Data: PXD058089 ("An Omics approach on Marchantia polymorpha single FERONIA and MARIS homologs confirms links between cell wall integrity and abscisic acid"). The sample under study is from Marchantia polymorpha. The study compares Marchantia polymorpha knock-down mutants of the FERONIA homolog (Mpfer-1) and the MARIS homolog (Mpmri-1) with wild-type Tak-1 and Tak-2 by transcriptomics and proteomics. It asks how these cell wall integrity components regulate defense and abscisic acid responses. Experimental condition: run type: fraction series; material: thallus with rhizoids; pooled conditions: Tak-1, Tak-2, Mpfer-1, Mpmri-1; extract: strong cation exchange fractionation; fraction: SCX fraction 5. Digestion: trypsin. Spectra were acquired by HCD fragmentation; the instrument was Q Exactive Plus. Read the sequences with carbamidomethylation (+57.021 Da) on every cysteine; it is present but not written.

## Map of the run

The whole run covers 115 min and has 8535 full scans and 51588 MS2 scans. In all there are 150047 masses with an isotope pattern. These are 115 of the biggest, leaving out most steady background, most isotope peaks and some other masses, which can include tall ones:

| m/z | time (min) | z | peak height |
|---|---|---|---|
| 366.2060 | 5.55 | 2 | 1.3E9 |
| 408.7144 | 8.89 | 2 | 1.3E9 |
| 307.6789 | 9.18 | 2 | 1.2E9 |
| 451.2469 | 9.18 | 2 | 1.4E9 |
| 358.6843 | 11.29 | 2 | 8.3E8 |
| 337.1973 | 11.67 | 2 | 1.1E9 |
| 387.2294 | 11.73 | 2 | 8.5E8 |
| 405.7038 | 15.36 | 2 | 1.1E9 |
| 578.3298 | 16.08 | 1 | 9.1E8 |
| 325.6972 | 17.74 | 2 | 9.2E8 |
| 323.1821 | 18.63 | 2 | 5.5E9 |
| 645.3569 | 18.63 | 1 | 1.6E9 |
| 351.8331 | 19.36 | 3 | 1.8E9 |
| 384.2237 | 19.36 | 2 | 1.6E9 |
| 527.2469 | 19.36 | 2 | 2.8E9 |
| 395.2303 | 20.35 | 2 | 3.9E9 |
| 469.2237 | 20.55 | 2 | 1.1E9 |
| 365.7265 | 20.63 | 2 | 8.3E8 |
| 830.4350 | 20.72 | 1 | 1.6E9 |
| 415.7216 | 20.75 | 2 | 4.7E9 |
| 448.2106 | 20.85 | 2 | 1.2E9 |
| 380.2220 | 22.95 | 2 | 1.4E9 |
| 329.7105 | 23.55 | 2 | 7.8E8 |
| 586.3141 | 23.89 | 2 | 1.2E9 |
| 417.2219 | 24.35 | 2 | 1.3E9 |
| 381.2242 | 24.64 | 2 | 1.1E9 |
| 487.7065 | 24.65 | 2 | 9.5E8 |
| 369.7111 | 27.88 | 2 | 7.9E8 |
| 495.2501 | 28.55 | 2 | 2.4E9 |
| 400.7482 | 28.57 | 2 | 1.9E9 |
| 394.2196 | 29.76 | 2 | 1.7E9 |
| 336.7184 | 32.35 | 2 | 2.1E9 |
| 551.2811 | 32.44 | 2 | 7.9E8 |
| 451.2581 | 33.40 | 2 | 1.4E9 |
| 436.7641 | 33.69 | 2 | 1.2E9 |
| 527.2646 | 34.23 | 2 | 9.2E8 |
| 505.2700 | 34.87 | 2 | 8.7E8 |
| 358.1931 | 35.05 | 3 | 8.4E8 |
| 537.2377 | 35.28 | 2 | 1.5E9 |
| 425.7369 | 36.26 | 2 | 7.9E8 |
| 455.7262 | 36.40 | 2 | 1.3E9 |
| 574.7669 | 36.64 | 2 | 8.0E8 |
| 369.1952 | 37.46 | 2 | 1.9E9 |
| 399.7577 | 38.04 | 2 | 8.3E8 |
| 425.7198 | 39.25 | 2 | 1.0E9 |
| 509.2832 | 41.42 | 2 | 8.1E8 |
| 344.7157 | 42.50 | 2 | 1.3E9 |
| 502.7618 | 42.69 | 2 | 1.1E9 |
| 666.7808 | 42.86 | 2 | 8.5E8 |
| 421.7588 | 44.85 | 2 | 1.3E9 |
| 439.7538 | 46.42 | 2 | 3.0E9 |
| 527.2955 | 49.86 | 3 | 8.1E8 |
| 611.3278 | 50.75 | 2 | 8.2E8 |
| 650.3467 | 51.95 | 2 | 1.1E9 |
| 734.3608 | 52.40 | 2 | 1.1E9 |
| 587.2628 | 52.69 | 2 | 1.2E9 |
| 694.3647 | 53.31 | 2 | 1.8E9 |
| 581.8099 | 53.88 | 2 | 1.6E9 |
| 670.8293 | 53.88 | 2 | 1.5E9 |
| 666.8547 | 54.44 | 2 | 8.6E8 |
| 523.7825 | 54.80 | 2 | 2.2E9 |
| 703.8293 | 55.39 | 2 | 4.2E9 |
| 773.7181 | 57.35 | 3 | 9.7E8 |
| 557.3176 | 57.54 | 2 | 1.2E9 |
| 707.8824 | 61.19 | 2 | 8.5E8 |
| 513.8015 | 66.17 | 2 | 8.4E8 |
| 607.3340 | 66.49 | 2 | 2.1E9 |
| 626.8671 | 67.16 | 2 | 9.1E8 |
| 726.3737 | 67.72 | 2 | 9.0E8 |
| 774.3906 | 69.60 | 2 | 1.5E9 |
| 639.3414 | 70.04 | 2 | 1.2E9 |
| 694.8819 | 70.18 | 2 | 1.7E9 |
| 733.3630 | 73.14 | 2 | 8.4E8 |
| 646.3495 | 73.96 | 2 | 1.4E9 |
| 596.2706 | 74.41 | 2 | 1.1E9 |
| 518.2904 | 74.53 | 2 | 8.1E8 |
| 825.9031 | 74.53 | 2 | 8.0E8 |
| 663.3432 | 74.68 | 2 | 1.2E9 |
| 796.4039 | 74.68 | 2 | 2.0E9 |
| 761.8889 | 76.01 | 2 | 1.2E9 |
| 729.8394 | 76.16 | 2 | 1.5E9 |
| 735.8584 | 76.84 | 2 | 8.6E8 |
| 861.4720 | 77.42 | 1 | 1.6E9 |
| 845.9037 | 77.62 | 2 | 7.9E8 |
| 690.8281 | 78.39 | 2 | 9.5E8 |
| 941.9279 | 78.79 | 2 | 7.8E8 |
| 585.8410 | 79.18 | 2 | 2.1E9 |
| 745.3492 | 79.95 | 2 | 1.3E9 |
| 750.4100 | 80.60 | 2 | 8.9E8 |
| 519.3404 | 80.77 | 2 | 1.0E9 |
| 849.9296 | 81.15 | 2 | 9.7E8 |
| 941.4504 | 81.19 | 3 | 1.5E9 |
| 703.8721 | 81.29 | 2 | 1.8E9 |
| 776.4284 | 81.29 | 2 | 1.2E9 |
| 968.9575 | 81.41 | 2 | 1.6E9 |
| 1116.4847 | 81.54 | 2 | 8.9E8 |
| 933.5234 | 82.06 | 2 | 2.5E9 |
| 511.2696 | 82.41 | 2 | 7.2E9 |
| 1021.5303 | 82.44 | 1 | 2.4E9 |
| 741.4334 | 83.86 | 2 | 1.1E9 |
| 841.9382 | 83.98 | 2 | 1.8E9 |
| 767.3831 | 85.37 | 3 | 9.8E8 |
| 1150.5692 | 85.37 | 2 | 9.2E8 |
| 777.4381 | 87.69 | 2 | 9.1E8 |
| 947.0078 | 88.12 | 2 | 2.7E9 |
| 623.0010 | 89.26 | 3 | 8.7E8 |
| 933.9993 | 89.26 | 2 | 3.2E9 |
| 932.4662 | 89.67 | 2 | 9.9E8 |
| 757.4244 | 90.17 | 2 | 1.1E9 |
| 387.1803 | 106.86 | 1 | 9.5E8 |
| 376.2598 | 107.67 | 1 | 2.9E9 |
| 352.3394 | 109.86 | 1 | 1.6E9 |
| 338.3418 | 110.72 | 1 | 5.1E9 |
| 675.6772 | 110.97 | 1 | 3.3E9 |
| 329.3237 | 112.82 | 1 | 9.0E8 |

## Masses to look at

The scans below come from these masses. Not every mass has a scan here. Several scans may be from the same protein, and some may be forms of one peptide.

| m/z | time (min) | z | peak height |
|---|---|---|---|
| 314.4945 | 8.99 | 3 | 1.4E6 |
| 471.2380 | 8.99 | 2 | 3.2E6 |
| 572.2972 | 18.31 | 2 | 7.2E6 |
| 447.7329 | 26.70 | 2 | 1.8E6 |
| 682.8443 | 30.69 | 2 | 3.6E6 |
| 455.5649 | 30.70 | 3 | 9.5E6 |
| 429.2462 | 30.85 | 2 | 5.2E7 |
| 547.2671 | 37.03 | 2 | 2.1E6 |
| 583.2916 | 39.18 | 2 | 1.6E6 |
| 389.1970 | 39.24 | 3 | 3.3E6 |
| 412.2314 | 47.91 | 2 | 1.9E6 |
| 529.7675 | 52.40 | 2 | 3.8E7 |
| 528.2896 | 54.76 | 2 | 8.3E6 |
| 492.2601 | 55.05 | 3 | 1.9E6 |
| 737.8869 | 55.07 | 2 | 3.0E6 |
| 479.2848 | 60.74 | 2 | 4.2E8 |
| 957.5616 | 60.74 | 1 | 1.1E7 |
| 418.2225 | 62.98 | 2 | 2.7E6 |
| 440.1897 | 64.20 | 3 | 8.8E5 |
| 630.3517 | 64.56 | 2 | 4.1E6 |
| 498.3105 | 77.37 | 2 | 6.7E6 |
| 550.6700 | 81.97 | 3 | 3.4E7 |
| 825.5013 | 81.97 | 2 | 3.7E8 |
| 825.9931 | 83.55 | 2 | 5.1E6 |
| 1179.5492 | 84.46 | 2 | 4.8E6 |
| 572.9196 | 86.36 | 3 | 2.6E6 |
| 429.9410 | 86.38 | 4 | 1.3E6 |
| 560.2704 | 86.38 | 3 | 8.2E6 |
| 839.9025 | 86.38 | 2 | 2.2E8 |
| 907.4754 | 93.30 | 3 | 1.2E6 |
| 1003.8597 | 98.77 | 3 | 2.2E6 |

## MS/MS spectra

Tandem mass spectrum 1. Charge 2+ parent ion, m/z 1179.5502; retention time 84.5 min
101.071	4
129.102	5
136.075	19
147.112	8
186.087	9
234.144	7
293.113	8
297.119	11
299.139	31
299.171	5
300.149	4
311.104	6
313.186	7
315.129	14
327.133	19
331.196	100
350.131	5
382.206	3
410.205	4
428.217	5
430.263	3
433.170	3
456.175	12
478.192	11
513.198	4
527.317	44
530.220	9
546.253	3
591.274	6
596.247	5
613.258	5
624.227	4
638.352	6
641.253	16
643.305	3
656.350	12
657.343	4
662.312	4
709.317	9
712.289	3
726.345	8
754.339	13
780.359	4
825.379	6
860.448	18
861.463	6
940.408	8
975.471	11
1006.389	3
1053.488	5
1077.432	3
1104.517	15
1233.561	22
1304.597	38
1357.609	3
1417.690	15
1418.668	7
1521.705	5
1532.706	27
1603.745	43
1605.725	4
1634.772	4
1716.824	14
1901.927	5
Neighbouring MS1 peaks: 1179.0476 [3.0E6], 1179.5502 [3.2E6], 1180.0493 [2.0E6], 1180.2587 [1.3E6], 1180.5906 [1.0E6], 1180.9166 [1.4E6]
Annotation:
* 101.071 = imm. Q
* 129.102 = y1-18
* 136.075 = imm. Y
* 147.112 = y1
* 186.087 = int GQ
* 234.144 = y2
* 293.113 = int YE
* 297.119 = int EGQ-18
* 299.139 = a2
* 299.171 = int GQI
* 313.186 = y3-18
* 315.129 = int EGQ
* 327.133 = b2
* 331.196 = y3
* 350.131 = int YEG
* 430.263 = y4
* 456.175 = b3
* 478.192 = int YEGQ
* 513.198 = b4
* 527.317 = y5
* 613.258 = a5
* 624.227 = b5-17
* 638.352 = y6-18
* 641.253 = b5
* 726.345 = a6
* 754.339 = b6
* 825.379 = b7
* 860.448 = y8
* 940.408 = b8
* 975.471 = y9
* 1053.488 = b9
* 1104.517 = y10
* 1233.561 = y11
* 1304.597 = y12
* 1417.690 = y13
* 1532.706 = y14
* 1603.745 = y15
* 1716.824 = y16
ID: YYEGQIADLAEEDGFEPVPSK picked at isotope +1 [confident]

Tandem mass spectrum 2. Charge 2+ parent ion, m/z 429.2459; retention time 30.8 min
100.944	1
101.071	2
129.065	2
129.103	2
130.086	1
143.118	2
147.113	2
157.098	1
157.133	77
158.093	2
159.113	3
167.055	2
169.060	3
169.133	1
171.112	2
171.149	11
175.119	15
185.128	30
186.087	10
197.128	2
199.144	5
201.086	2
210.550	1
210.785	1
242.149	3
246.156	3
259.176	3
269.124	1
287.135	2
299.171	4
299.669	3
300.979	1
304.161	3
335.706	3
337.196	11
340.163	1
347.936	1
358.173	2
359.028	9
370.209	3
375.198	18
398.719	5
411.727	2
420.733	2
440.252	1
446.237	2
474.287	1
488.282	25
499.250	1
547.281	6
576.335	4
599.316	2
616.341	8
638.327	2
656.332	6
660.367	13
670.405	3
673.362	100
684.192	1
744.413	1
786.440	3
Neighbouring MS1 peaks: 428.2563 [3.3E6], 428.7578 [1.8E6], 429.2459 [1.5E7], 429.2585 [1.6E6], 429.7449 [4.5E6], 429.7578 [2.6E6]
Annotation:
* 101.071 = imm. Q
* 143.118 = int LG-28
* 157.133 = a2
* 158.093 = y1-17
* 171.112 = int LG
* 175.119 = y1
* 185.128 = b2
* 186.087 = int GQ
* 201.086 = int AE
* 242.149 = b3
* 287.135 = y2-17
* 299.171 = int LGQ
* 299.669 = y5-18^2
* 304.161 = y2
* 358.173 = y3-17
* 370.209 = b4
* 375.198 = y3
* 420.733 = precursor-17^2
* 488.282 = y4
* 599.316 = y5-17
* 616.341 = y5
* 656.332 = y6-17
* 673.362 = y6
* 786.440 = y7
ID: ALGQIAER [confident]

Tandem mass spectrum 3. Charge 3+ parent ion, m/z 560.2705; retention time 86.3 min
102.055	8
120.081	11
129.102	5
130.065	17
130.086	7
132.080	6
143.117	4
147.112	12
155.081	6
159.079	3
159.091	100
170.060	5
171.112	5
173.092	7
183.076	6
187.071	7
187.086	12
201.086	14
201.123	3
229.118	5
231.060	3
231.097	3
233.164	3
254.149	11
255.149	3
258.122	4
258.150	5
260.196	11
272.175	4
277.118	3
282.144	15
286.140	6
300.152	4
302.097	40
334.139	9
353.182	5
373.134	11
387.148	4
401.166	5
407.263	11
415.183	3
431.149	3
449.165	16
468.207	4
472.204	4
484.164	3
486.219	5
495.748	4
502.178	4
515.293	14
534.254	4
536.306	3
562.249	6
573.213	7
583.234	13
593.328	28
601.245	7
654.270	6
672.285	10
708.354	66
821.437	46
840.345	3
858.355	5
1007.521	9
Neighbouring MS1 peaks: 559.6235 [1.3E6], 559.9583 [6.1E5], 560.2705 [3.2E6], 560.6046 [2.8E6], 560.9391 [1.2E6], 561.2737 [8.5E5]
Annotation:
* 102.055 = a1
* 120.081 = imm. F
* 129.102 = y1-18
* 130.086 = y1-17
* 143.117 = int AV-28
* 147.112 = y1
* 159.091 = imm. W
* 171.112 = int AV
* 173.092 = a2
* 183.076 = b2-18
* 187.071 = int AD
* 201.086 = b2
* 201.123 = int LD-28
* 229.118 = int LD
* 231.060 = int DD
* 258.122 = int AW
* 260.196 = y2
* 277.118 = int EF
* 282.144 = b3-18
* 286.140 = int VAD
* 300.152 = b3
* 302.097 = int ADD
* 334.139 = int GEF
* 353.182 = b4-18
* 373.134 = int ADDA
* 401.166 = int VADD
* 407.263 = y3
* 415.183 = int LDGE
* 449.165 = int DGEF
* 468.207 = b5-18
* 486.219 = b5
* 495.748 = y8-17^2
* 536.306 = y4
* 583.234 = b6-18
* 593.328 = y5
* 601.245 = b6
* 654.270 = b7-18
* 672.285 = b7
* 708.354 = y6
* 821.437 = y7
* 840.345 = b8-18
* 858.355 = b8
* 1007.521 = y8
ID: EAVADDAWLDGEFIK [confident]

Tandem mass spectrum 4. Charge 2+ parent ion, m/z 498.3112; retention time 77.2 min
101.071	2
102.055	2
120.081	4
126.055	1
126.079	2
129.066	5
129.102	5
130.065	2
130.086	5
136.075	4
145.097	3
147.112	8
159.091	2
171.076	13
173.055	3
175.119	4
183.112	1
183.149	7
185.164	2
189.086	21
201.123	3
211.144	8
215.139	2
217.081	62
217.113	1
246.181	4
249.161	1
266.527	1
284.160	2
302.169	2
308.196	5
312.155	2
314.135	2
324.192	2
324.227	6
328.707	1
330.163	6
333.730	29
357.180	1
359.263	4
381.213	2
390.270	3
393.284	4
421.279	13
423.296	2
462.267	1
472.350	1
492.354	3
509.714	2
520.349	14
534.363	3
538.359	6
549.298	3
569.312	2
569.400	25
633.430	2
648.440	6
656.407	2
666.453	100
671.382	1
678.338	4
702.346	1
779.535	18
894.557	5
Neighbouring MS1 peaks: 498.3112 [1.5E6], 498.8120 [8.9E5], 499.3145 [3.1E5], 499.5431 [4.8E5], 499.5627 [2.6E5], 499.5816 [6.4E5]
Annotation:
* 129.102 = y1-18
* 130.086 = y1-17
* 147.112 = y1
* 183.149 = int LP-28
* 189.086 = a2
* 211.144 = int LP
* 217.081 = b2
* 246.181 = y2
* 302.169 = a3
* 308.196 = int LPP
* 312.155 = b3-18
* 324.227 = int PLL
* 330.163 = b3
* 333.730 = y6^2
* 359.263 = y3
* 390.270 = y7^2
* 421.279 = int LPPL
* 423.296 = int PLLV
* 472.350 = y4
* 520.349 = int PPLLV
* 569.400 = y5
* 666.453 = y6
* 779.535 = y7
* 894.557 = y8
ID: TDLPPLLVK [confident]

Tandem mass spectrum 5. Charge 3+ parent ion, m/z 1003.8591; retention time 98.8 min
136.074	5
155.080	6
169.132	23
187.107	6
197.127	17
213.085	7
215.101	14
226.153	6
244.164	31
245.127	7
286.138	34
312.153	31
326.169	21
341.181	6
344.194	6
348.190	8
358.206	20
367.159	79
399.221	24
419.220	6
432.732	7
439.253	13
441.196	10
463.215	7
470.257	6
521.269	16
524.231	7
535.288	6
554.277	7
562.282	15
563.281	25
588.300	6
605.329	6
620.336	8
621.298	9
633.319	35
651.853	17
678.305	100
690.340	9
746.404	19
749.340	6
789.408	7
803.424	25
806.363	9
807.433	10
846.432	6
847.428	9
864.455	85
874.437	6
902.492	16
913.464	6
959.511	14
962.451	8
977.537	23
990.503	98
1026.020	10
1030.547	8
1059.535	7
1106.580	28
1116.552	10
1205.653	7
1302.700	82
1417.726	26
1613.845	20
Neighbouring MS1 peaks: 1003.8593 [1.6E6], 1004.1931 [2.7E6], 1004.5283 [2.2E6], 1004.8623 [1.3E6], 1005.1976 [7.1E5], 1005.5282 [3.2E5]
Annotation:
* 136.074 = imm. Y
* 155.080 = int PG
* 169.132 = int PV-28
* 187.107 = a2
* 197.127 = int PV
* 213.085 = int PD
* 215.101 = b2
* 226.153 = y2-18
* 244.164 = y2
* 245.127 = int PF
* 286.138 = b3
* 312.153 = int DPV
* 326.169 = int PVE
* 341.181 = y3-17
* 344.194 = int PFV
* 348.190 = int ALY
* 358.206 = y3
* 367.159 = int PGPD
* 399.221 = b4
* 432.732 = y7^2
* 439.253 = int PVEL
* 441.196 = int DPVE
* 521.269 = y4
* 524.231 = int PDPVD
* 562.282 = b5
* 563.281 = int PGPDPV
* 605.329 = a6
* 620.336 = y5
* 621.298 = int PFVYN
* 633.319 = b6
* 651.853 = y11^2
* 746.404 = b7
* 803.424 = b8
* 807.433 = y14^2
* 847.428 = y7-17
* 864.455 = y7
* 902.492 = b9
* 913.464 = y16^2
* 959.511 = b10
* 977.537 = y8
* 990.503 = y18^2
* 1026.020 = y19^2
* 1030.547 = b11
* 1106.580 = y9
* 1205.653 = y10
* 1302.700 = y11
* 1417.726 = y12
* 1613.845 = y14
ID: DVALYALGVGAPGPDPVDPVELPFVYNPK [confident]

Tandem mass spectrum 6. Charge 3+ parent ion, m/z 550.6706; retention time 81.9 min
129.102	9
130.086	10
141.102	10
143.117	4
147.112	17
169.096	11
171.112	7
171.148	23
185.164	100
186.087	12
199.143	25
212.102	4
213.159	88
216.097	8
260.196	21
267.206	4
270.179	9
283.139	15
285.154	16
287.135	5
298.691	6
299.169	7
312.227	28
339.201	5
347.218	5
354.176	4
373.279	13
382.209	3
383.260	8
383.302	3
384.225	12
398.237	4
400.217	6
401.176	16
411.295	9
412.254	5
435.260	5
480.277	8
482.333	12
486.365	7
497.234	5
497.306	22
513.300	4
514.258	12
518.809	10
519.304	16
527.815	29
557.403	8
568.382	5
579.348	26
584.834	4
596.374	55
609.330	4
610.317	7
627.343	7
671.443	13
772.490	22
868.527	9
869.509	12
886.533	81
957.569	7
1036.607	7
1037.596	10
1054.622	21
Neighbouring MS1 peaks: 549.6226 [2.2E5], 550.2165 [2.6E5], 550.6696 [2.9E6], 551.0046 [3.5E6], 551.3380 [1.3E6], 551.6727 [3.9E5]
Annotation:
* 129.102 = y1-18
* 130.086 = y1-17
* 141.102 = int PA-28
* 143.117 = int VA-28
* 147.112 = y1
* 169.096 = int PA
* 171.112 = int VA
* 171.148 = int VV-28
* 185.164 = a2
* 186.087 = int AN
* 199.143 = int VV
* 212.102 = int NP
* 213.159 = b2
* 216.097 = int NT
* 260.196 = y2
* 270.179 = int VVA
* 283.139 = int ANP
* 285.154 = int VAN
* 287.135 = int ANT
* 299.169 = int NAL
* 312.227 = b3
* 354.176 = int ANPA
* 373.279 = y3
* 382.209 = int VANP
* 383.302 = a4
* 384.225 = int VVAN
* 400.217 = int TNAL
* 401.176 = int ANTN
* 411.295 = b4
* 412.254 = int NALI
* 435.260 = y8-17^2
* 482.333 = b5
* 486.365 = y4
* 518.809 = y10-18^2
* 519.304 = y10-17^2
* 527.815 = y10^2
* 557.403 = y5
* 568.382 = a6
* 579.348 = b6-17
* 584.834 = y11^2
* 596.374 = b6
* 671.443 = y6
* 772.490 = y7
* 868.527 = y8-18
* 869.509 = y8-17
* 886.533 = y8
* 957.569 = y9
* 1036.607 = y10-18
* 1037.596 = y10-17
* 1054.622 = y10
ID: VLVVANPANTNALILK [confident]

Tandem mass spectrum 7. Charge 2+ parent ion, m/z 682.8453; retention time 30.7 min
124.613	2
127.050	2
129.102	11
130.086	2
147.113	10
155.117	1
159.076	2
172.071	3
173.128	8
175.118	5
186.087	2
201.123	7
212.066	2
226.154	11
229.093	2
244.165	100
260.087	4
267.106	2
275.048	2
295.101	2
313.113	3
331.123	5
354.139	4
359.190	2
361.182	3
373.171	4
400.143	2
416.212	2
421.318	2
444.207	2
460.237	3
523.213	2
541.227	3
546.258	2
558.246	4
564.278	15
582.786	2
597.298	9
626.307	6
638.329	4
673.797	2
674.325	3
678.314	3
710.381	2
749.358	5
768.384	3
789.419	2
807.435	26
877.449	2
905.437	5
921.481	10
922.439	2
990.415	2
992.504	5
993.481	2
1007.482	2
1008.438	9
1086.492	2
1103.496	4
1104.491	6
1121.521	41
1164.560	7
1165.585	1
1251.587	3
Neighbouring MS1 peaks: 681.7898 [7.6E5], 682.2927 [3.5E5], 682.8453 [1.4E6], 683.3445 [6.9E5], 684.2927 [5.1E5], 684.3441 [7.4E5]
Annotation:
* 129.102 = y1-18
* 130.086 = y1-17
* 147.113 = y1
* 173.128 = a2
* 186.087 = int AN
* 201.123 = b2
* 226.154 = y2-18
* 244.165 = y2
* 260.087 = int SGD
* 331.123 = int SGDA
* 354.139 = int HTD
* 359.190 = y3
* 373.171 = b4
* 416.212 = a5
* 444.207 = b5
* 460.237 = y4
* 541.227 = b6-17
* 558.246 = b6
* 564.278 = int PIHTD
* 582.786 = y11^2
* 597.298 = y5
* 626.307 = y12^2
* 674.325 = precursor-17^2
* 710.381 = y6
* 768.384 = b8
* 789.419 = y7-18
* 807.435 = y7
* 877.449 = a9
* 905.437 = b9
* 921.481 = y8
* 992.504 = y9
* 1103.496 = b11-18
* 1104.491 = b11-17
* 1121.521 = b11
* 1164.560 = y11
* 1251.587 = y12
ID: LSGDANPIHTDPK [confident]

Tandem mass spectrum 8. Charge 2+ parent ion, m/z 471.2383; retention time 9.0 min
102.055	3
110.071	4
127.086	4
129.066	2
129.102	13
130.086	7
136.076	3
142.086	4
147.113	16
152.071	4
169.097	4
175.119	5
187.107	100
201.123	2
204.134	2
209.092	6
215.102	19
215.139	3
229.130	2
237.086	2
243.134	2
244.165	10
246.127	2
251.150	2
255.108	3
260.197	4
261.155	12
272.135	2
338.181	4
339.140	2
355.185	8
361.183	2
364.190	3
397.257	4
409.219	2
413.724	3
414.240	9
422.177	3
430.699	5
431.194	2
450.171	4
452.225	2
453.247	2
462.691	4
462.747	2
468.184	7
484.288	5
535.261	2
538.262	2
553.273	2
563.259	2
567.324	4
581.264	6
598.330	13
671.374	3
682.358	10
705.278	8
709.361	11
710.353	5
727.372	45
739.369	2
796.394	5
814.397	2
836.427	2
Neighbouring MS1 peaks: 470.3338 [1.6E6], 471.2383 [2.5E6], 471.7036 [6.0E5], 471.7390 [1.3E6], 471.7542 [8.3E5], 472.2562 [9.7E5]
Annotation:
* 102.055 = imm. E
* 110.071 = imm. H
* 129.102 = y1-18
* 130.086 = y1-17
* 147.113 = y1
* 187.107 = a2
* 215.102 = b2
* 251.150 = int HI
* 260.197 = y2
* 338.181 = int SHI
* 339.140 = int NSH
* 355.185 = y6-18^2
* 364.190 = y6^2
* 397.257 = y3
* 413.724 = y7^2
* 452.225 = int NSHI
* 468.184 = int ENSH
* 484.288 = y4
* 598.330 = y5
* 709.361 = y6-18
* 727.372 = y6
ID: DVENSHIK [confident]
Apparently also in the isolation window: DRPVVDGGK, 2+, precursor 471.75. Ions: y2 204.134, y3 261.155, b2 272.135, b5 567.324, y7 671.374, b7 739.369, b8 796.394

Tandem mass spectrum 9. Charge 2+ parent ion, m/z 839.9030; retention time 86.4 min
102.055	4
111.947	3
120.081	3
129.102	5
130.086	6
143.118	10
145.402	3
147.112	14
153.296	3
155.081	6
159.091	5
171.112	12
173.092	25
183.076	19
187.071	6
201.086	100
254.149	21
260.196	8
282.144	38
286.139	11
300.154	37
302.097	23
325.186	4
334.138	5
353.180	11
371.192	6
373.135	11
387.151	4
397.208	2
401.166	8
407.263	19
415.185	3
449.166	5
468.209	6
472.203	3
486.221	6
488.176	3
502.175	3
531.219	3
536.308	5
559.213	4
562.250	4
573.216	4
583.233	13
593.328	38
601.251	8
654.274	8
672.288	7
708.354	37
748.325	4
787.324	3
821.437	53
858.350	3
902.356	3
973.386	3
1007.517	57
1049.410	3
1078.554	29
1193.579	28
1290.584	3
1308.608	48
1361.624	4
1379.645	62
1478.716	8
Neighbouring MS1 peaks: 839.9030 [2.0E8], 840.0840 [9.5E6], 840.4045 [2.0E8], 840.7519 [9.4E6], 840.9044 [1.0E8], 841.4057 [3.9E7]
Same neutral mass as scan 3, at another charge and at about the same time. The peaks in common include scan 3's y1, y2, y3, y4, y5, y6, y7 and y8.
Annotation:
* 102.055 = a1
* 120.081 = imm. F
* 129.102 = y1-18
* 130.086 = y1-17
* 143.118 = int AV-28
* 147.112 = y1
* 159.091 = imm. W
* 171.112 = int AV
* 173.092 = a2
* 183.076 = b2-18
* 187.071 = int AD
* 201.086 = b2
* 260.196 = y2
* 282.144 = b3-18
* 286.139 = int VAD
* 300.154 = b3
* 302.097 = int ADD
* 334.138 = int GEF
* 353.180 = b4-18
* 371.192 = b4
* 373.135 = int ADDA
* 401.166 = int VADD
* 407.263 = y3
* 449.166 = int DGEF
* 468.209 = b5-18
* 486.221 = b5
* 488.176 = int DDAW
* 536.308 = y4
* 583.233 = b6-18
* 593.328 = y5
* 601.251 = b6
* 654.274 = b7-18
* 672.288 = b7
* 708.354 = y6
* 821.437 = y7
* 1007.517 = y8
* 1078.554 = y9
* 1193.579 = y10
* 1308.608 = y11
* 1361.624 = y12-18
* 1379.645 = y12
* 1478.716 = y13
ID: EAVADDAWLDGEFIK [confident]

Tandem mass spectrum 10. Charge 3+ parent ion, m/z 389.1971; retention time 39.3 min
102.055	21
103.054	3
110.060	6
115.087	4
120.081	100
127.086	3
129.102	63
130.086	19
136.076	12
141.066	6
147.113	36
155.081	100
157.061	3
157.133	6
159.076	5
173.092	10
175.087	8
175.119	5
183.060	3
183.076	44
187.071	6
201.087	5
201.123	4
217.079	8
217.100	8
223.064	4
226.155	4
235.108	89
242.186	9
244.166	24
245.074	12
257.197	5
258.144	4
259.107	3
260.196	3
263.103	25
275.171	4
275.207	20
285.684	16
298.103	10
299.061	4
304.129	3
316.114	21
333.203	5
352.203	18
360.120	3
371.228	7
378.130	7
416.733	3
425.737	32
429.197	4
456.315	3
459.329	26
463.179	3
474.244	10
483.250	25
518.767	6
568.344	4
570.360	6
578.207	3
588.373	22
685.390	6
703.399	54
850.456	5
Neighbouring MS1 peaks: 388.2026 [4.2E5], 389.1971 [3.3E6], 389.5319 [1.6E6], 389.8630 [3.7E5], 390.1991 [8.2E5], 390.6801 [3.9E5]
Annotation:
* 102.055 = a1
* 120.081 = imm. F
* 129.102 = y1-18
* 130.086 = y1-17
* 147.113 = y1
* 159.076 = int AD-28
* 173.092 = a2
* 183.076 = b2-18
* 187.071 = int AD
* 201.087 = b2
* 235.108 = int DF-28
* 242.186 = int LK
* 257.197 = y2-18
* 263.103 = int DF
* 275.207 = y2
* 285.684 = y5-18^2
* 298.103 = b3-18
* 316.114 = b3
* 352.203 = y6^2
* 378.130 = int DFD
* 416.733 = y7-18^2
* 425.737 = y7^2
* 429.197 = int DEAL
* 459.329 = y4
* 463.179 = b4
* 474.244 = y8-18^2
* 483.250 = y8^2
* 518.767 = y9^2
* 570.360 = y5-18
* 578.207 = b5
* 588.373 = y5
* 685.390 = y6-18
* 703.399 = y6
ID: EADFDEALKK [confident]

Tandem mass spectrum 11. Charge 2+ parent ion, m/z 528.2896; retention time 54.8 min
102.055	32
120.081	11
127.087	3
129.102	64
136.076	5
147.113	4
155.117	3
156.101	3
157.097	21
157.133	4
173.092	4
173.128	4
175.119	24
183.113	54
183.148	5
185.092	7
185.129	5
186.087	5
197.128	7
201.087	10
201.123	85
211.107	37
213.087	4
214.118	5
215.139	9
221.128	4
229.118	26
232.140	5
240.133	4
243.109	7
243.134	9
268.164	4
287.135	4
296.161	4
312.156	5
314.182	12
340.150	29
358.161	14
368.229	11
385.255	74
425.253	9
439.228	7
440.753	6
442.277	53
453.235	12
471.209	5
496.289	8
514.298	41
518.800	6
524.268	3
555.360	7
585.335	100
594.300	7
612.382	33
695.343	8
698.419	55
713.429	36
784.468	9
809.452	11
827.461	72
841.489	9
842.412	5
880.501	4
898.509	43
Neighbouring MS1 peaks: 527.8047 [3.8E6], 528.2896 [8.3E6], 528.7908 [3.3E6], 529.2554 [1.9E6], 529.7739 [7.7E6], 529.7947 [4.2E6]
Annotation:
* 102.055 = a1
* 157.133 = int LA-28
* 173.092 = int AE-28
* 175.119 = y1
* 185.129 = int LA
* 201.087 = int AE
* 201.123 = a2
* 211.107 = b2-18
* 215.139 = int EL-28
* 229.118 = b2
* 243.134 = int EL
* 340.150 = b3-18
* 358.161 = b3
* 368.229 = y3-17
* 385.255 = y3
* 453.235 = b4-18
* 496.289 = y4-18
* 514.298 = y4
* 524.268 = b5-18
* 585.335 = y5
* 698.419 = y6
* 809.452 = y7-18
* 827.461 = y7
ID: EVELAEPIR [confident]

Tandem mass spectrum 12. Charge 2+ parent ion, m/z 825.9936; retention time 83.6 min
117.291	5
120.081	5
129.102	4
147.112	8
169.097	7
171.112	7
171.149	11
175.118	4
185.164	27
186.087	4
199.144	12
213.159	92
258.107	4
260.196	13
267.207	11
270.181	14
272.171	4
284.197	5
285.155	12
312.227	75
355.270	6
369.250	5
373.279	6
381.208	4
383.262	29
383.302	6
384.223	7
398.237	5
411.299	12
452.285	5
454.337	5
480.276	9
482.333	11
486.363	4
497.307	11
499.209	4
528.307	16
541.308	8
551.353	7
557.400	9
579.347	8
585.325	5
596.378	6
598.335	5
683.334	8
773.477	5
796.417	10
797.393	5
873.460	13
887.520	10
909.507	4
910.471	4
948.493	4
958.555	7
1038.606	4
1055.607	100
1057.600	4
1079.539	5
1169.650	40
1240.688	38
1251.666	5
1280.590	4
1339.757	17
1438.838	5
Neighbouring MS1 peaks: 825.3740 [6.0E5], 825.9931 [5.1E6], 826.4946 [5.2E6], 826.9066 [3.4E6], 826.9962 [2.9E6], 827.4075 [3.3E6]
Against scan 6, this peptide measures about 0.98 Da heavier. Shared peaks include scan 6's b4, b5, b6, y1, y2, y3, y4 and y5. Moved by the same mass, divided by the ion's charge: that scan's y7 to 773.477, y8 to 887.520, y9 to 958.555, y10 to 1055.607, y10^2 to 528.307.
Annotation:
* 129.102 = y1-18
* 147.112 = y1
* 169.097 = int PA
* 171.112 = int VA
* 171.149 = int VV-28
* 185.164 = a2
* 186.087 = int AN
* 199.144 = int VV
* 213.159 = b2
* 260.196 = y2
* 270.181 = int VVA
* 285.155 = int VAN
* 312.227 = b3
* 355.270 = y3-18
* 373.279 = y3
* 383.262 = int LVVA
* 383.302 = a4
* 384.223 = int VVAN
* 411.299 = b4
* 454.337 = a5
* 482.333 = b5
* 486.363 = y4
* 528.307 = y10^2
* 557.400 = y5
* 579.347 = b6-17
* 585.325 = y11^2
* 596.378 = b6
* 773.477 = y7
* 887.520 = y8
* 958.555 = y9
* 1055.607 = y10
* 1169.650 = y11
* 1240.688 = y12
* 1339.757 = y13
ID: VLVVANPANTN(+0.98)ALILK [probable]

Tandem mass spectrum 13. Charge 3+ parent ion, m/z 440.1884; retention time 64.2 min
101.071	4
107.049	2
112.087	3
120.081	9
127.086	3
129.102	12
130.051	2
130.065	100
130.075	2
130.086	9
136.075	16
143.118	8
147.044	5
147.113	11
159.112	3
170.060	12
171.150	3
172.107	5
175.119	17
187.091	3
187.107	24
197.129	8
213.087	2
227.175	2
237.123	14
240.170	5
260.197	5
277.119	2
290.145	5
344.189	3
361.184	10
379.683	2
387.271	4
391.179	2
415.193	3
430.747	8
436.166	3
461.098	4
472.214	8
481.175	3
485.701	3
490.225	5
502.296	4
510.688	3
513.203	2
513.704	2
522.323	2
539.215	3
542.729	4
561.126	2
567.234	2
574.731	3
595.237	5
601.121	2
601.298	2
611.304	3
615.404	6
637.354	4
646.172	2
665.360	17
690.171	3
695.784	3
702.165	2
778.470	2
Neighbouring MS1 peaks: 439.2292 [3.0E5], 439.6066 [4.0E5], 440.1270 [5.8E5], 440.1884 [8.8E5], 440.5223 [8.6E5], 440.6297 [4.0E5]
Annotation: no ion series assigned
ID: unidentified

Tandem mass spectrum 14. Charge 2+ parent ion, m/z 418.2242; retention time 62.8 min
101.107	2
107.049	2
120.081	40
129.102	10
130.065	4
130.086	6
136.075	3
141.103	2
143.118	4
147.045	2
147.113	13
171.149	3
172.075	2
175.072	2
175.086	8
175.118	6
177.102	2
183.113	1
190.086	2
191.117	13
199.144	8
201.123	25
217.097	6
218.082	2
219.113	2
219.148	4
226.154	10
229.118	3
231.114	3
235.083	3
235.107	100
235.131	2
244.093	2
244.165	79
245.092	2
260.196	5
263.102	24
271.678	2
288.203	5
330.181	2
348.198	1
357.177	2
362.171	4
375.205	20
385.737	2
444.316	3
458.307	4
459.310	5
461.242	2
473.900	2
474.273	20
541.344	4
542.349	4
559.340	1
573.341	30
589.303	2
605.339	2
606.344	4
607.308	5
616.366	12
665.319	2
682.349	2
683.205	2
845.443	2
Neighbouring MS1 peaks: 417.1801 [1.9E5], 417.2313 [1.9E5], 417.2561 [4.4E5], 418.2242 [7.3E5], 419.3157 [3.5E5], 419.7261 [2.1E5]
Annotation:
* 101.107 = imm. K
* 120.081 = imm. F
* 129.102 = y1-18
* 130.086 = y1-17
* 147.113 = y1
* 171.149 = int VV-28
* 199.144 = int VV
* 226.154 = y2-18
* 231.114 = int VM
* 235.107 = a2
* 244.165 = y2
* 245.092 = b2-18
* 263.102 = b2
* 330.181 = int VVM
* 362.171 = b3
* 375.205 = y3
* 461.242 = b4
* 474.273 = y4
* 573.341 = y5
ID: DFVVMPK [confident]

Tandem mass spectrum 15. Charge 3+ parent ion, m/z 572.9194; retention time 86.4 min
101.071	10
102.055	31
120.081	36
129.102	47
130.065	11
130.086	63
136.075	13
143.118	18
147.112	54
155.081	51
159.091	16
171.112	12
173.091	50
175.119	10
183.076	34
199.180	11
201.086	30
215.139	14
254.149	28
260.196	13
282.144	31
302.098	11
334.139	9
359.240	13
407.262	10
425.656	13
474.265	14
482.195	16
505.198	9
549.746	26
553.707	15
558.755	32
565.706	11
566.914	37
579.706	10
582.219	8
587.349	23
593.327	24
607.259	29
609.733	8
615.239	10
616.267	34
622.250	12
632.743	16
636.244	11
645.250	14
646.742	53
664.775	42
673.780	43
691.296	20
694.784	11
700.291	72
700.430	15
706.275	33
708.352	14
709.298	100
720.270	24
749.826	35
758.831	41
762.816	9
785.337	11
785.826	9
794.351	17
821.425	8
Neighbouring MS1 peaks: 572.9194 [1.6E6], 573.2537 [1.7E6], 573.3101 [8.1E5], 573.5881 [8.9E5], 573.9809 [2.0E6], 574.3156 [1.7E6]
Relative to scan 9, the neutral mass is about 37.94 Da heavier. Shared peaks include that scan's b2, y1, y2, y3, y5 and y6.
Annotation:
* 102.055 = a1
* 120.081 = imm. F
* 129.102 = y1-18
* 130.086 = y1-17
* 143.118 = int AV-28
* 147.112 = y1
* 159.091 = imm. W
* 171.112 = int AV
* 173.091 = a2
* 183.076 = b2-18
* 201.086 = b2
* 260.196 = y2
* 282.144 = b3-18
* 302.098 = int DGE
* 334.139 = int GEF
* 407.262 = y3
* 566.914 = precursor-18^3
* 593.327 = y5
* 607.259 = y10-18^2
* 616.267 = y10^2
* 664.775 = y11-18^2
* 673.780 = y11^2
* 700.291 = y12-18^2
* 708.352 = y6
* 709.298 = y12^2
* 749.826 = y13-18^2
* 758.831 = y13^2
* 794.351 = y14^2
ID: EAVADDAWLDGEFIK with a calcium ion in place of two protons (+37.947 Da); the site is not settled [probable]

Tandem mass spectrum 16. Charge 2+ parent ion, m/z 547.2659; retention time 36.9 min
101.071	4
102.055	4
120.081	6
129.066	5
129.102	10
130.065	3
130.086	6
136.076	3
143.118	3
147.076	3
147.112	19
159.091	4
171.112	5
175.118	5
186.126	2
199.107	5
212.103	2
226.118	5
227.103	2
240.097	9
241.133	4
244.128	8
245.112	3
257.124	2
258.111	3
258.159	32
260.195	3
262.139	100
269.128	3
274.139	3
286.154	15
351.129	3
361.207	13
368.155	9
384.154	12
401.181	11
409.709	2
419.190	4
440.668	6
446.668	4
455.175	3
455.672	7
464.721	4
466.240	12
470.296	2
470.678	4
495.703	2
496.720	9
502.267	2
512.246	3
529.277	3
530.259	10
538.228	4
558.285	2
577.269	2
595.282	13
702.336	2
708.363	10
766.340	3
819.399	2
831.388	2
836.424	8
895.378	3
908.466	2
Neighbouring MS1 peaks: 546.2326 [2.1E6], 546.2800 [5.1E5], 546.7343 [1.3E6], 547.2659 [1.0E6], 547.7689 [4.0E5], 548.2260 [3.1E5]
Annotation:
* 101.071 = imm. Q
* 102.055 = a1
* 120.081 = imm. F
* 175.118 = y1
* 240.097 = b2-18
* 258.111 = b2
* 368.155 = b3-18
* 409.709 = y7-18^2
* 466.240 = y4
* 577.269 = y5-18
* 595.282 = y5
* 708.363 = y6
* 819.399 = y7-17
* 836.424 = y7
ID: EQQLEGSFR [confident]

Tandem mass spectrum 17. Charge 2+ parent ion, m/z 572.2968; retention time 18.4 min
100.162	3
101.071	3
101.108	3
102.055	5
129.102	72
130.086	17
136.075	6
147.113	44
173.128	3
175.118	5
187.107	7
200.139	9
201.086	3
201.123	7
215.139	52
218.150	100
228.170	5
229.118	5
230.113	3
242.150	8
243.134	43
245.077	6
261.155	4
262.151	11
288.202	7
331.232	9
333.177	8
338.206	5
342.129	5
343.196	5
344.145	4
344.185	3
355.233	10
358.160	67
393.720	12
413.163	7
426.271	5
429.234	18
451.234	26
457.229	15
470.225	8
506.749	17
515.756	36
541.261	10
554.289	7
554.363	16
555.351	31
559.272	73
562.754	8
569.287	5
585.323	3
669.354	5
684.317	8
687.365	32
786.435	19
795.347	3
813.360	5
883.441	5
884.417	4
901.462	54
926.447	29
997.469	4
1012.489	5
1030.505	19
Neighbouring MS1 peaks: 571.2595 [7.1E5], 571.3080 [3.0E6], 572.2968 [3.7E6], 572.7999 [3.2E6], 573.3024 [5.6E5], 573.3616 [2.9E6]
Annotation:
* 101.108 = imm. K
* 102.055 = imm. E
* 129.102 = y1-18
* 130.086 = y1-17
* 147.113 = y1
* 200.139 = y2-18
* 201.123 = y2-17
* 215.139 = a2
* 218.150 = y2
* 228.170 = int VK
* 243.134 = b2
* 245.077 = int ED
* 333.177 = y3
* 342.129 = int PED
* 343.196 = int DVK
* 344.145 = int EDV
* 344.185 = y6^2
* 358.160 = b3
* 393.720 = y7^2
* 413.163 = int PEDA
* 429.234 = a4
* 451.234 = y8^2
* 457.229 = b4
* 470.225 = int KPED
* 506.749 = y9-18^2
* 515.756 = y9^2
* 541.261 = y5-18
* 559.272 = y5
* 585.323 = b5
* 669.354 = y6-18
* 687.365 = y6
* 786.435 = y7
* 901.462 = y8
* 926.447 = b8
* 1012.489 = y9-18
* 1030.505 = y9
ID: IEDVKPEDAK [confident]

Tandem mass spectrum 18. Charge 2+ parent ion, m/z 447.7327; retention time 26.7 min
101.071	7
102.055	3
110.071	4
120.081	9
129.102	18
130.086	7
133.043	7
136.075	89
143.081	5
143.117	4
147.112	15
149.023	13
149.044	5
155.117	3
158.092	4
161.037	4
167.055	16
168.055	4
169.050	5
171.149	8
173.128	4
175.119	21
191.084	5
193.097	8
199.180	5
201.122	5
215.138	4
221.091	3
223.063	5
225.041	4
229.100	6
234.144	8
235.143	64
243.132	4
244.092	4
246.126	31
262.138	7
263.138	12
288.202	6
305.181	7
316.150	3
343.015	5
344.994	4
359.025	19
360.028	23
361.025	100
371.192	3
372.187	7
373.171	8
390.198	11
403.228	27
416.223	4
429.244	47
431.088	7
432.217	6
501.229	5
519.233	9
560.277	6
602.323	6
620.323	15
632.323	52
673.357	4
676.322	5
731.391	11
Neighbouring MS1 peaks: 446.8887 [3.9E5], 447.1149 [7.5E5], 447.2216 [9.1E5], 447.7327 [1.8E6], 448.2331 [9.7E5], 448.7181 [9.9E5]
Annotation:
* 101.071 = imm. Q
* 102.055 = imm. E
* 129.102 = y1-18
* 130.086 = y1-17
* 136.075 = imm. Y
* 147.112 = y1
* 235.143 = a2
* 262.138 = y2
* 263.138 = b2
* 371.192 = int LEQ
* 372.187 = y3-18
* 373.171 = y3-17
* 390.198 = y3
* 501.229 = y4-18
* 632.323 = y5
* 731.391 = y6
ID: YVLEQDK [confident]

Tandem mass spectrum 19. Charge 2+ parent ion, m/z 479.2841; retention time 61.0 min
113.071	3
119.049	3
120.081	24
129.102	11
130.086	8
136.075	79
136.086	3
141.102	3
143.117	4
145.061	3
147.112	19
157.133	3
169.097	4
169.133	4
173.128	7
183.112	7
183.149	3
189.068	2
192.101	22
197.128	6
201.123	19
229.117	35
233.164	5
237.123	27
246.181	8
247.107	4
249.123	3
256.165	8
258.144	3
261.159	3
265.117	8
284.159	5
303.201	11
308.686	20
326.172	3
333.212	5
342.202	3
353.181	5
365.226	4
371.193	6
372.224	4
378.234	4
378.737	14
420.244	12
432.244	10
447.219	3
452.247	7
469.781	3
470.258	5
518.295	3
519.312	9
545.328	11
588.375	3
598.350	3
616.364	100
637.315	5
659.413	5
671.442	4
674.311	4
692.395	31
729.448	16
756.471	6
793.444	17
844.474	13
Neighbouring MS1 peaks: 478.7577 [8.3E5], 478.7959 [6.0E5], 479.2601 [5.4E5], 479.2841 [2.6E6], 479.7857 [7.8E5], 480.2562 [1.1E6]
Annotation:
* 129.102 = y1-18
* 130.086 = y1-17
* 147.112 = y1
* 169.133 = int PV-28
* 197.128 = int PV
* 201.123 = a2
* 229.117 = b2
* 246.181 = y2
* 284.159 = int PVS
* 308.686 = y6^2
* 326.172 = int DIP
* 333.212 = y3
* 342.202 = b3
* 365.226 = y7^2
* 371.193 = int PVSS
* 420.244 = y4
* 470.258 = int PVSSV
* 519.312 = y5
* 598.350 = y6-18
* 616.364 = y6
* 729.448 = y7
* 793.444 = b8-18
* 844.474 = y8
ID: LDIPVSSVK [confident]
Apparently also in the isolation window: YTFIEGVK, 2+, precursor 478.76. Ions: b2 265.117, y3 303.201, y4 432.244, y5 545.328, y6 692.395

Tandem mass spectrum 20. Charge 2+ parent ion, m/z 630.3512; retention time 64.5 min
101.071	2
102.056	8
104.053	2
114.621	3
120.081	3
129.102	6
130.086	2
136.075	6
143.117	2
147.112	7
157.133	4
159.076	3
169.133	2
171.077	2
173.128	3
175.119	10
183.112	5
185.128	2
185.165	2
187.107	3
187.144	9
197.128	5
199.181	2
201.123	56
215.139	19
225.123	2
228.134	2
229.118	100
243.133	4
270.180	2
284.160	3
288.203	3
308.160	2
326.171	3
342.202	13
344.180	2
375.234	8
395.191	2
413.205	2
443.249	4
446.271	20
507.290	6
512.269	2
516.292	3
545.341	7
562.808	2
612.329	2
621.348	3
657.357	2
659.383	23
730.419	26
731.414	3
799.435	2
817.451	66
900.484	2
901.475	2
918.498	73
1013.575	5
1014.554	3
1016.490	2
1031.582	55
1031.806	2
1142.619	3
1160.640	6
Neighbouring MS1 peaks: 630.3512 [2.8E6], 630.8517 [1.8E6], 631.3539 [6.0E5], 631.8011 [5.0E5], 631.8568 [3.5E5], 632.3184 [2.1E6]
Annotation:
* 102.056 = imm. E
* 159.076 = int SA
* 175.119 = y1
* 187.144 = int LT-28
* 197.128 = int LT-18
* 201.123 = a2
* 215.139 = int LT
* 225.123 = int EL-18
* 229.118 = b2
* 243.133 = int EL
* 288.203 = y2
* 326.171 = int ELT-18
* 342.202 = b3
* 344.180 = int ELT
* 375.234 = y3
* 443.249 = b4
* 446.271 = y4
* 507.290 = y10-18^2
* 512.269 = b5-18
* 516.292 = y10^2
* 545.341 = y5
* 621.348 = precursor-18^2
* 659.383 = y6
* 730.419 = y7
* 799.435 = y8-18
* 817.451 = y8
* 900.484 = y9-18
* 901.475 = y9-17
* 918.498 = y9
* 1013.575 = y10-18
* 1014.554 = y10-17
* 1031.582 = y10
* 1142.619 = y11-18
ID: VELTSANVASLR [confident]

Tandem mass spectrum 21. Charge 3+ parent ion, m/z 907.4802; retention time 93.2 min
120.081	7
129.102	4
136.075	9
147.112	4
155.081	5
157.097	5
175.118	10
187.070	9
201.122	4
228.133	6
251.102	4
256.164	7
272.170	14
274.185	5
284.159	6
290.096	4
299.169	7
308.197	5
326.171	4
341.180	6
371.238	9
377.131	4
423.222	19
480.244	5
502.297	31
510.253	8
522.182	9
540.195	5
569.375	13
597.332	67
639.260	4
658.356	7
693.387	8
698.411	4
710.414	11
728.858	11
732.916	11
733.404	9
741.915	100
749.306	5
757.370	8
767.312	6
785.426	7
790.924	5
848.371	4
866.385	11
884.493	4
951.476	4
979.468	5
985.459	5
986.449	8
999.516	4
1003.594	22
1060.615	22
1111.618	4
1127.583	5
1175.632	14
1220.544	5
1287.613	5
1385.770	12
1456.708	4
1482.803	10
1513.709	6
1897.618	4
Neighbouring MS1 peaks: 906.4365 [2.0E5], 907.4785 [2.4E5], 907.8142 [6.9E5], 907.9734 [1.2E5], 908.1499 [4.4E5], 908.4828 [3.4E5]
Annotation:
* 129.102 = int VG-28
* 136.075 = imm. Y
* 155.081 = int GP
* 157.097 = int VG
* 175.118 = y1
* 228.133 = int VGA
* 251.102 = int SY
* 272.170 = y2
* 290.096 = b3
* 299.169 = y5^2
* 308.197 = int PPL
* 326.171 = int PLD
* 371.238 = y3
* 377.131 = b4
* 423.222 = int PPLD
* 480.244 = int PPLDG
* 502.297 = y9^2
* 522.182 = b5-18
* 540.195 = b5
* 597.332 = y5
* 639.260 = b6
* 693.387 = y13^2
* 710.414 = y6
* 732.916 = y14-18^2
* 733.404 = y14-17^2
* 741.915 = y14^2
* 749.306 = b8-18
* 767.312 = b8
* 785.426 = y15^2
* 848.371 = b9-18
* 866.385 = b9
* 951.476 = a10
* 979.468 = b10
* 1003.594 = y9
* 1060.615 = y10
* 1175.632 = y11
* 1385.770 = y13
ID: SSDSYVGAVLATSPPLDGPPVIPEVPR [confident]

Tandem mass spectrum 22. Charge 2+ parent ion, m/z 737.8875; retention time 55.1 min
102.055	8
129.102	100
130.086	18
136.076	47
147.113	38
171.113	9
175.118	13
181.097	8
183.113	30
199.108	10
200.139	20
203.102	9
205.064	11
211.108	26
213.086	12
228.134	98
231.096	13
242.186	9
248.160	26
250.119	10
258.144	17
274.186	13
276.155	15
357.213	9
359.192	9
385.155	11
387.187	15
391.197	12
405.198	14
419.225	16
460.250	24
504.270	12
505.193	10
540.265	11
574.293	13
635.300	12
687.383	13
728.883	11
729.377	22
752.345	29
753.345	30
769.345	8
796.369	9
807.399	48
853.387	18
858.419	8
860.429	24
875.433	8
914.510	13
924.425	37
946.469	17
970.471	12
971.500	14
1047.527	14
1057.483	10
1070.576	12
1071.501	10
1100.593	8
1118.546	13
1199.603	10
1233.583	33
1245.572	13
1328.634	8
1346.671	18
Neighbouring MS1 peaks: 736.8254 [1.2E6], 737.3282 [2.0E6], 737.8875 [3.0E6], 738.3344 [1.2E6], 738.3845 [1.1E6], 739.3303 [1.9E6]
Annotation:
* 102.055 = imm. E
* 129.102 = y1-18
* 130.086 = y1-17
* 147.113 = y1
* 242.186 = b2
* 258.144 = y2-18
* 276.155 = y2
* 357.213 = b3
* 387.187 = y3-18
* 405.198 = y3
* 504.270 = y4
* 728.883 = precursor-18^2
* 729.377 = b7
* 858.419 = b8
* 875.433 = y7
* 946.469 = y8
* 971.500 = b9
* 1047.527 = y9
* 1070.576 = b10
* 1118.546 = y10
* 1199.603 = b11
* 1233.583 = y11
* 1346.671 = y12
ID: KLDATAEELVEEK [confident]
Apparently also in the isolation window: M(+15.99)GPTFGAM(+15.99)MVSGQK, 2+, precursor 737.33. Ions: b2 205.064, y4 419.225, y7 796.369, y9 924.425, y10 1071.501

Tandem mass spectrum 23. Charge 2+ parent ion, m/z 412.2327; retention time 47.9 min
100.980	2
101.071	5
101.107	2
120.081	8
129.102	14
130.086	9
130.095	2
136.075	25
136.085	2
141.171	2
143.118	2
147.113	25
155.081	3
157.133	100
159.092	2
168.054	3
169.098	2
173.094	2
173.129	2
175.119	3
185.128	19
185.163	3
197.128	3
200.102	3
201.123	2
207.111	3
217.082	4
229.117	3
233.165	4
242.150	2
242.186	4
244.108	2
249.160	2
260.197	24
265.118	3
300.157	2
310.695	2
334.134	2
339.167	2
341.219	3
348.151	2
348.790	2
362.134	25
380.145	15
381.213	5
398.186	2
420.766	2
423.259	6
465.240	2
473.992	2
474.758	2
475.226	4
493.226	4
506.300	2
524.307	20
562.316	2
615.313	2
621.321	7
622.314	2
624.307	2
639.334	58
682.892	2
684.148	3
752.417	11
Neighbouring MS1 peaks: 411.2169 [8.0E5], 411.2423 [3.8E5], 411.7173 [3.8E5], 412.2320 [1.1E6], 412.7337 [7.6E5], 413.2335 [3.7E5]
Annotation:
* 101.107 = imm. K
* 129.102 = y1-18
* 130.086 = y1-17
* 136.075 = imm. Y
* 147.113 = y1
* 157.133 = a2
* 185.128 = b2
* 201.123 = int LD-28
* 217.082 = int DT
* 229.117 = int LD
* 242.186 = y2-18
* 260.197 = y2
* 265.118 = int TY
* 300.157 = b3
* 362.134 = int DTY-18
* 380.145 = int DTY
* 423.259 = y3
* 493.226 = int LDTY
* 506.300 = y4-18
* 524.307 = y4
* 621.321 = y5-18
* 639.334 = y5
* 752.417 = y6
ID: ALDTYLK [probable]

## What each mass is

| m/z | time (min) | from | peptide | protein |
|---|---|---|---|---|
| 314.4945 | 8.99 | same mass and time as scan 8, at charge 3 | DVENSHIK | NPH3 domain-containing protein (A0AAF6BJA3) |
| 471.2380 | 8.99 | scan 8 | DVENSHIK | NPH3 domain-containing protein (A0AAF6BJA3) |
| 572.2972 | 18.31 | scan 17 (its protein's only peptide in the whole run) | IEDVKPEDAK | Transmembrane 9 superfamily member (A0A176VEY2) (rests on one peptide) |
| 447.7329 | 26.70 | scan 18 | YVLEQDK | ABC transporter domain-containing protein (A0A176VL38) |
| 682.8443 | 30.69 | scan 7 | LSGDANPIHTDPK | Uncharacterized protein (A0A176VLE3) |
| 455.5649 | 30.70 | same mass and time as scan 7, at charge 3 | LSGDANPIHTDPK | Uncharacterized protein (A0A176VLE3) |
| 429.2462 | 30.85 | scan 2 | ALGQIAER | Malate dehydrogenase (A0A176WUC7) |
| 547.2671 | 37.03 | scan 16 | EQQLEGSFR | ABC transporter domain-containing protein (A0A176VL38) |
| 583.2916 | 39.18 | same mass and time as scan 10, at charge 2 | EADFDEALKK | RNA cytidine acetyltransferase (A0A2R6X7W2) |
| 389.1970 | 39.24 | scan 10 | EADFDEALKK | RNA cytidine acetyltransferase (A0A2R6X7W2) |
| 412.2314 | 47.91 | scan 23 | ALDTYLK | NPH3 domain-containing protein (A0AAF6BJA3) |
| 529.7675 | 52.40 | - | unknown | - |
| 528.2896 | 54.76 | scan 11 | EVELAEPIR | RNA cytidine acetyltransferase (A0A2R6X7W2) |
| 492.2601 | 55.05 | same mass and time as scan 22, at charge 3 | KLDATAEELVEEK | Malate dehydrogenase (A0A176WUC7) |
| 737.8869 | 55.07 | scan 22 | KLDATAEELVEEK | Malate dehydrogenase (A0A176WUC7) |
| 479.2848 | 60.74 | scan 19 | LDIPVSSVK | Malate dehydrogenase (A0A176WUC7) |
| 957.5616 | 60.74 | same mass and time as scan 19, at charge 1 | LDIPVSSVK | Malate dehydrogenase (A0A176WUC7) |
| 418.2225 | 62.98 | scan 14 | DFVVMPK | NPH3 domain-containing protein (A0AAF6BJA3) |
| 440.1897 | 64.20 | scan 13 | unknown | - |
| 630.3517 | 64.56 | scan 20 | VELTSANVASLR | NPH3 domain-containing protein (A0AAF6BJA3) |
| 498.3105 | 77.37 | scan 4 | TDLPPLLVK | RNA cytidine acetyltransferase (A0A2R6X7W2) |
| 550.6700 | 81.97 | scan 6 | VLVVANPANTNALILK | Malate dehydrogenase (A0A176WUC7) |
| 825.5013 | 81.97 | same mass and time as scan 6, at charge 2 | VLVVANPANTNALILK | Malate dehydrogenase (A0A176WUC7) |
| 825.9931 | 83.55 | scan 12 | VLVVANPANTN(+0.98)ALILK | Malate dehydrogenase (A0A176WUC7) |
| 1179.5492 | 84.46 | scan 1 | YYEGQIADLAEEDGFEPVPSK picked at isotope +1 | RNA cytidine acetyltransferase (A0A2R6X7W2) |
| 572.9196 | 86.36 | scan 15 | EAVADDAWLDGEFIK with a calcium ion in place of two protons (+37.947 Da) (unlocalised) | Malate dehydrogenase (A0A176WUC7) |
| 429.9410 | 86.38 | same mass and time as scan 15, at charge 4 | EAVADDAWLDGEFIK plus a calcium ion in place of two protons (+37.947 Da), site not determined | Malate dehydrogenase (A0A176WUC7) |
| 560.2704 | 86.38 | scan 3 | EAVADDAWLDGEFIK | Malate dehydrogenase (A0A176WUC7) |
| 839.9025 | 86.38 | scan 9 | EAVADDAWLDGEFIK | Malate dehydrogenase (A0A176WUC7) |
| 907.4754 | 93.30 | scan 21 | SSDSYVGAVLATSPPLDGPPVIPEVPR | ABC transporter domain-containing protein (A0A176VL38) |
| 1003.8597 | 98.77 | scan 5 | DVALYALGVGAPGPDPVDPVELPFVYNPK | Uncharacterized protein (A0A176VLE3) |

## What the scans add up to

- Scans 1, 4, 10 and 11: 4 peptides of RNA cytidine acetyltransferase (MARPO_0031s0153, A0A2R6X7W2). These scans cover residues 456-464, 646-666, 689-697 and 978-987 of its 1039 residues.
- Scans 2, 3, 6, 9, 12, 15, 19 and 22: 5 peptides of Malate dehydrogenase (AXG93_2557s1030, A0A176WUC7). These scans cover residues 127-142, 164-180, 209-223 and 309-321 of its 330 residues.
- Scans 5 and 7: 2 peptides of Uncharacterized protein (AXG93_1275s1310, A0A176VLE3). These scans cover residues 316-344 and 498-510 of its 602 residues.
- Scans 8, 14, 20 and 23: 4 peptides of NPH3 domain-containing protein (Mp_5g17270, A0AAF6BJA3). These scans cover residues 113-120, 143-154, 315-321 and 529-535 of its 1016 residues.
- Scans 16, 18 and 21: 3 peptides of ABC transporter domain-containing protein (AXG93_2619s1120, A0A176VL38). These scans cover residues 779-805, 863-869 and 1009-1017 of its 1574 residues.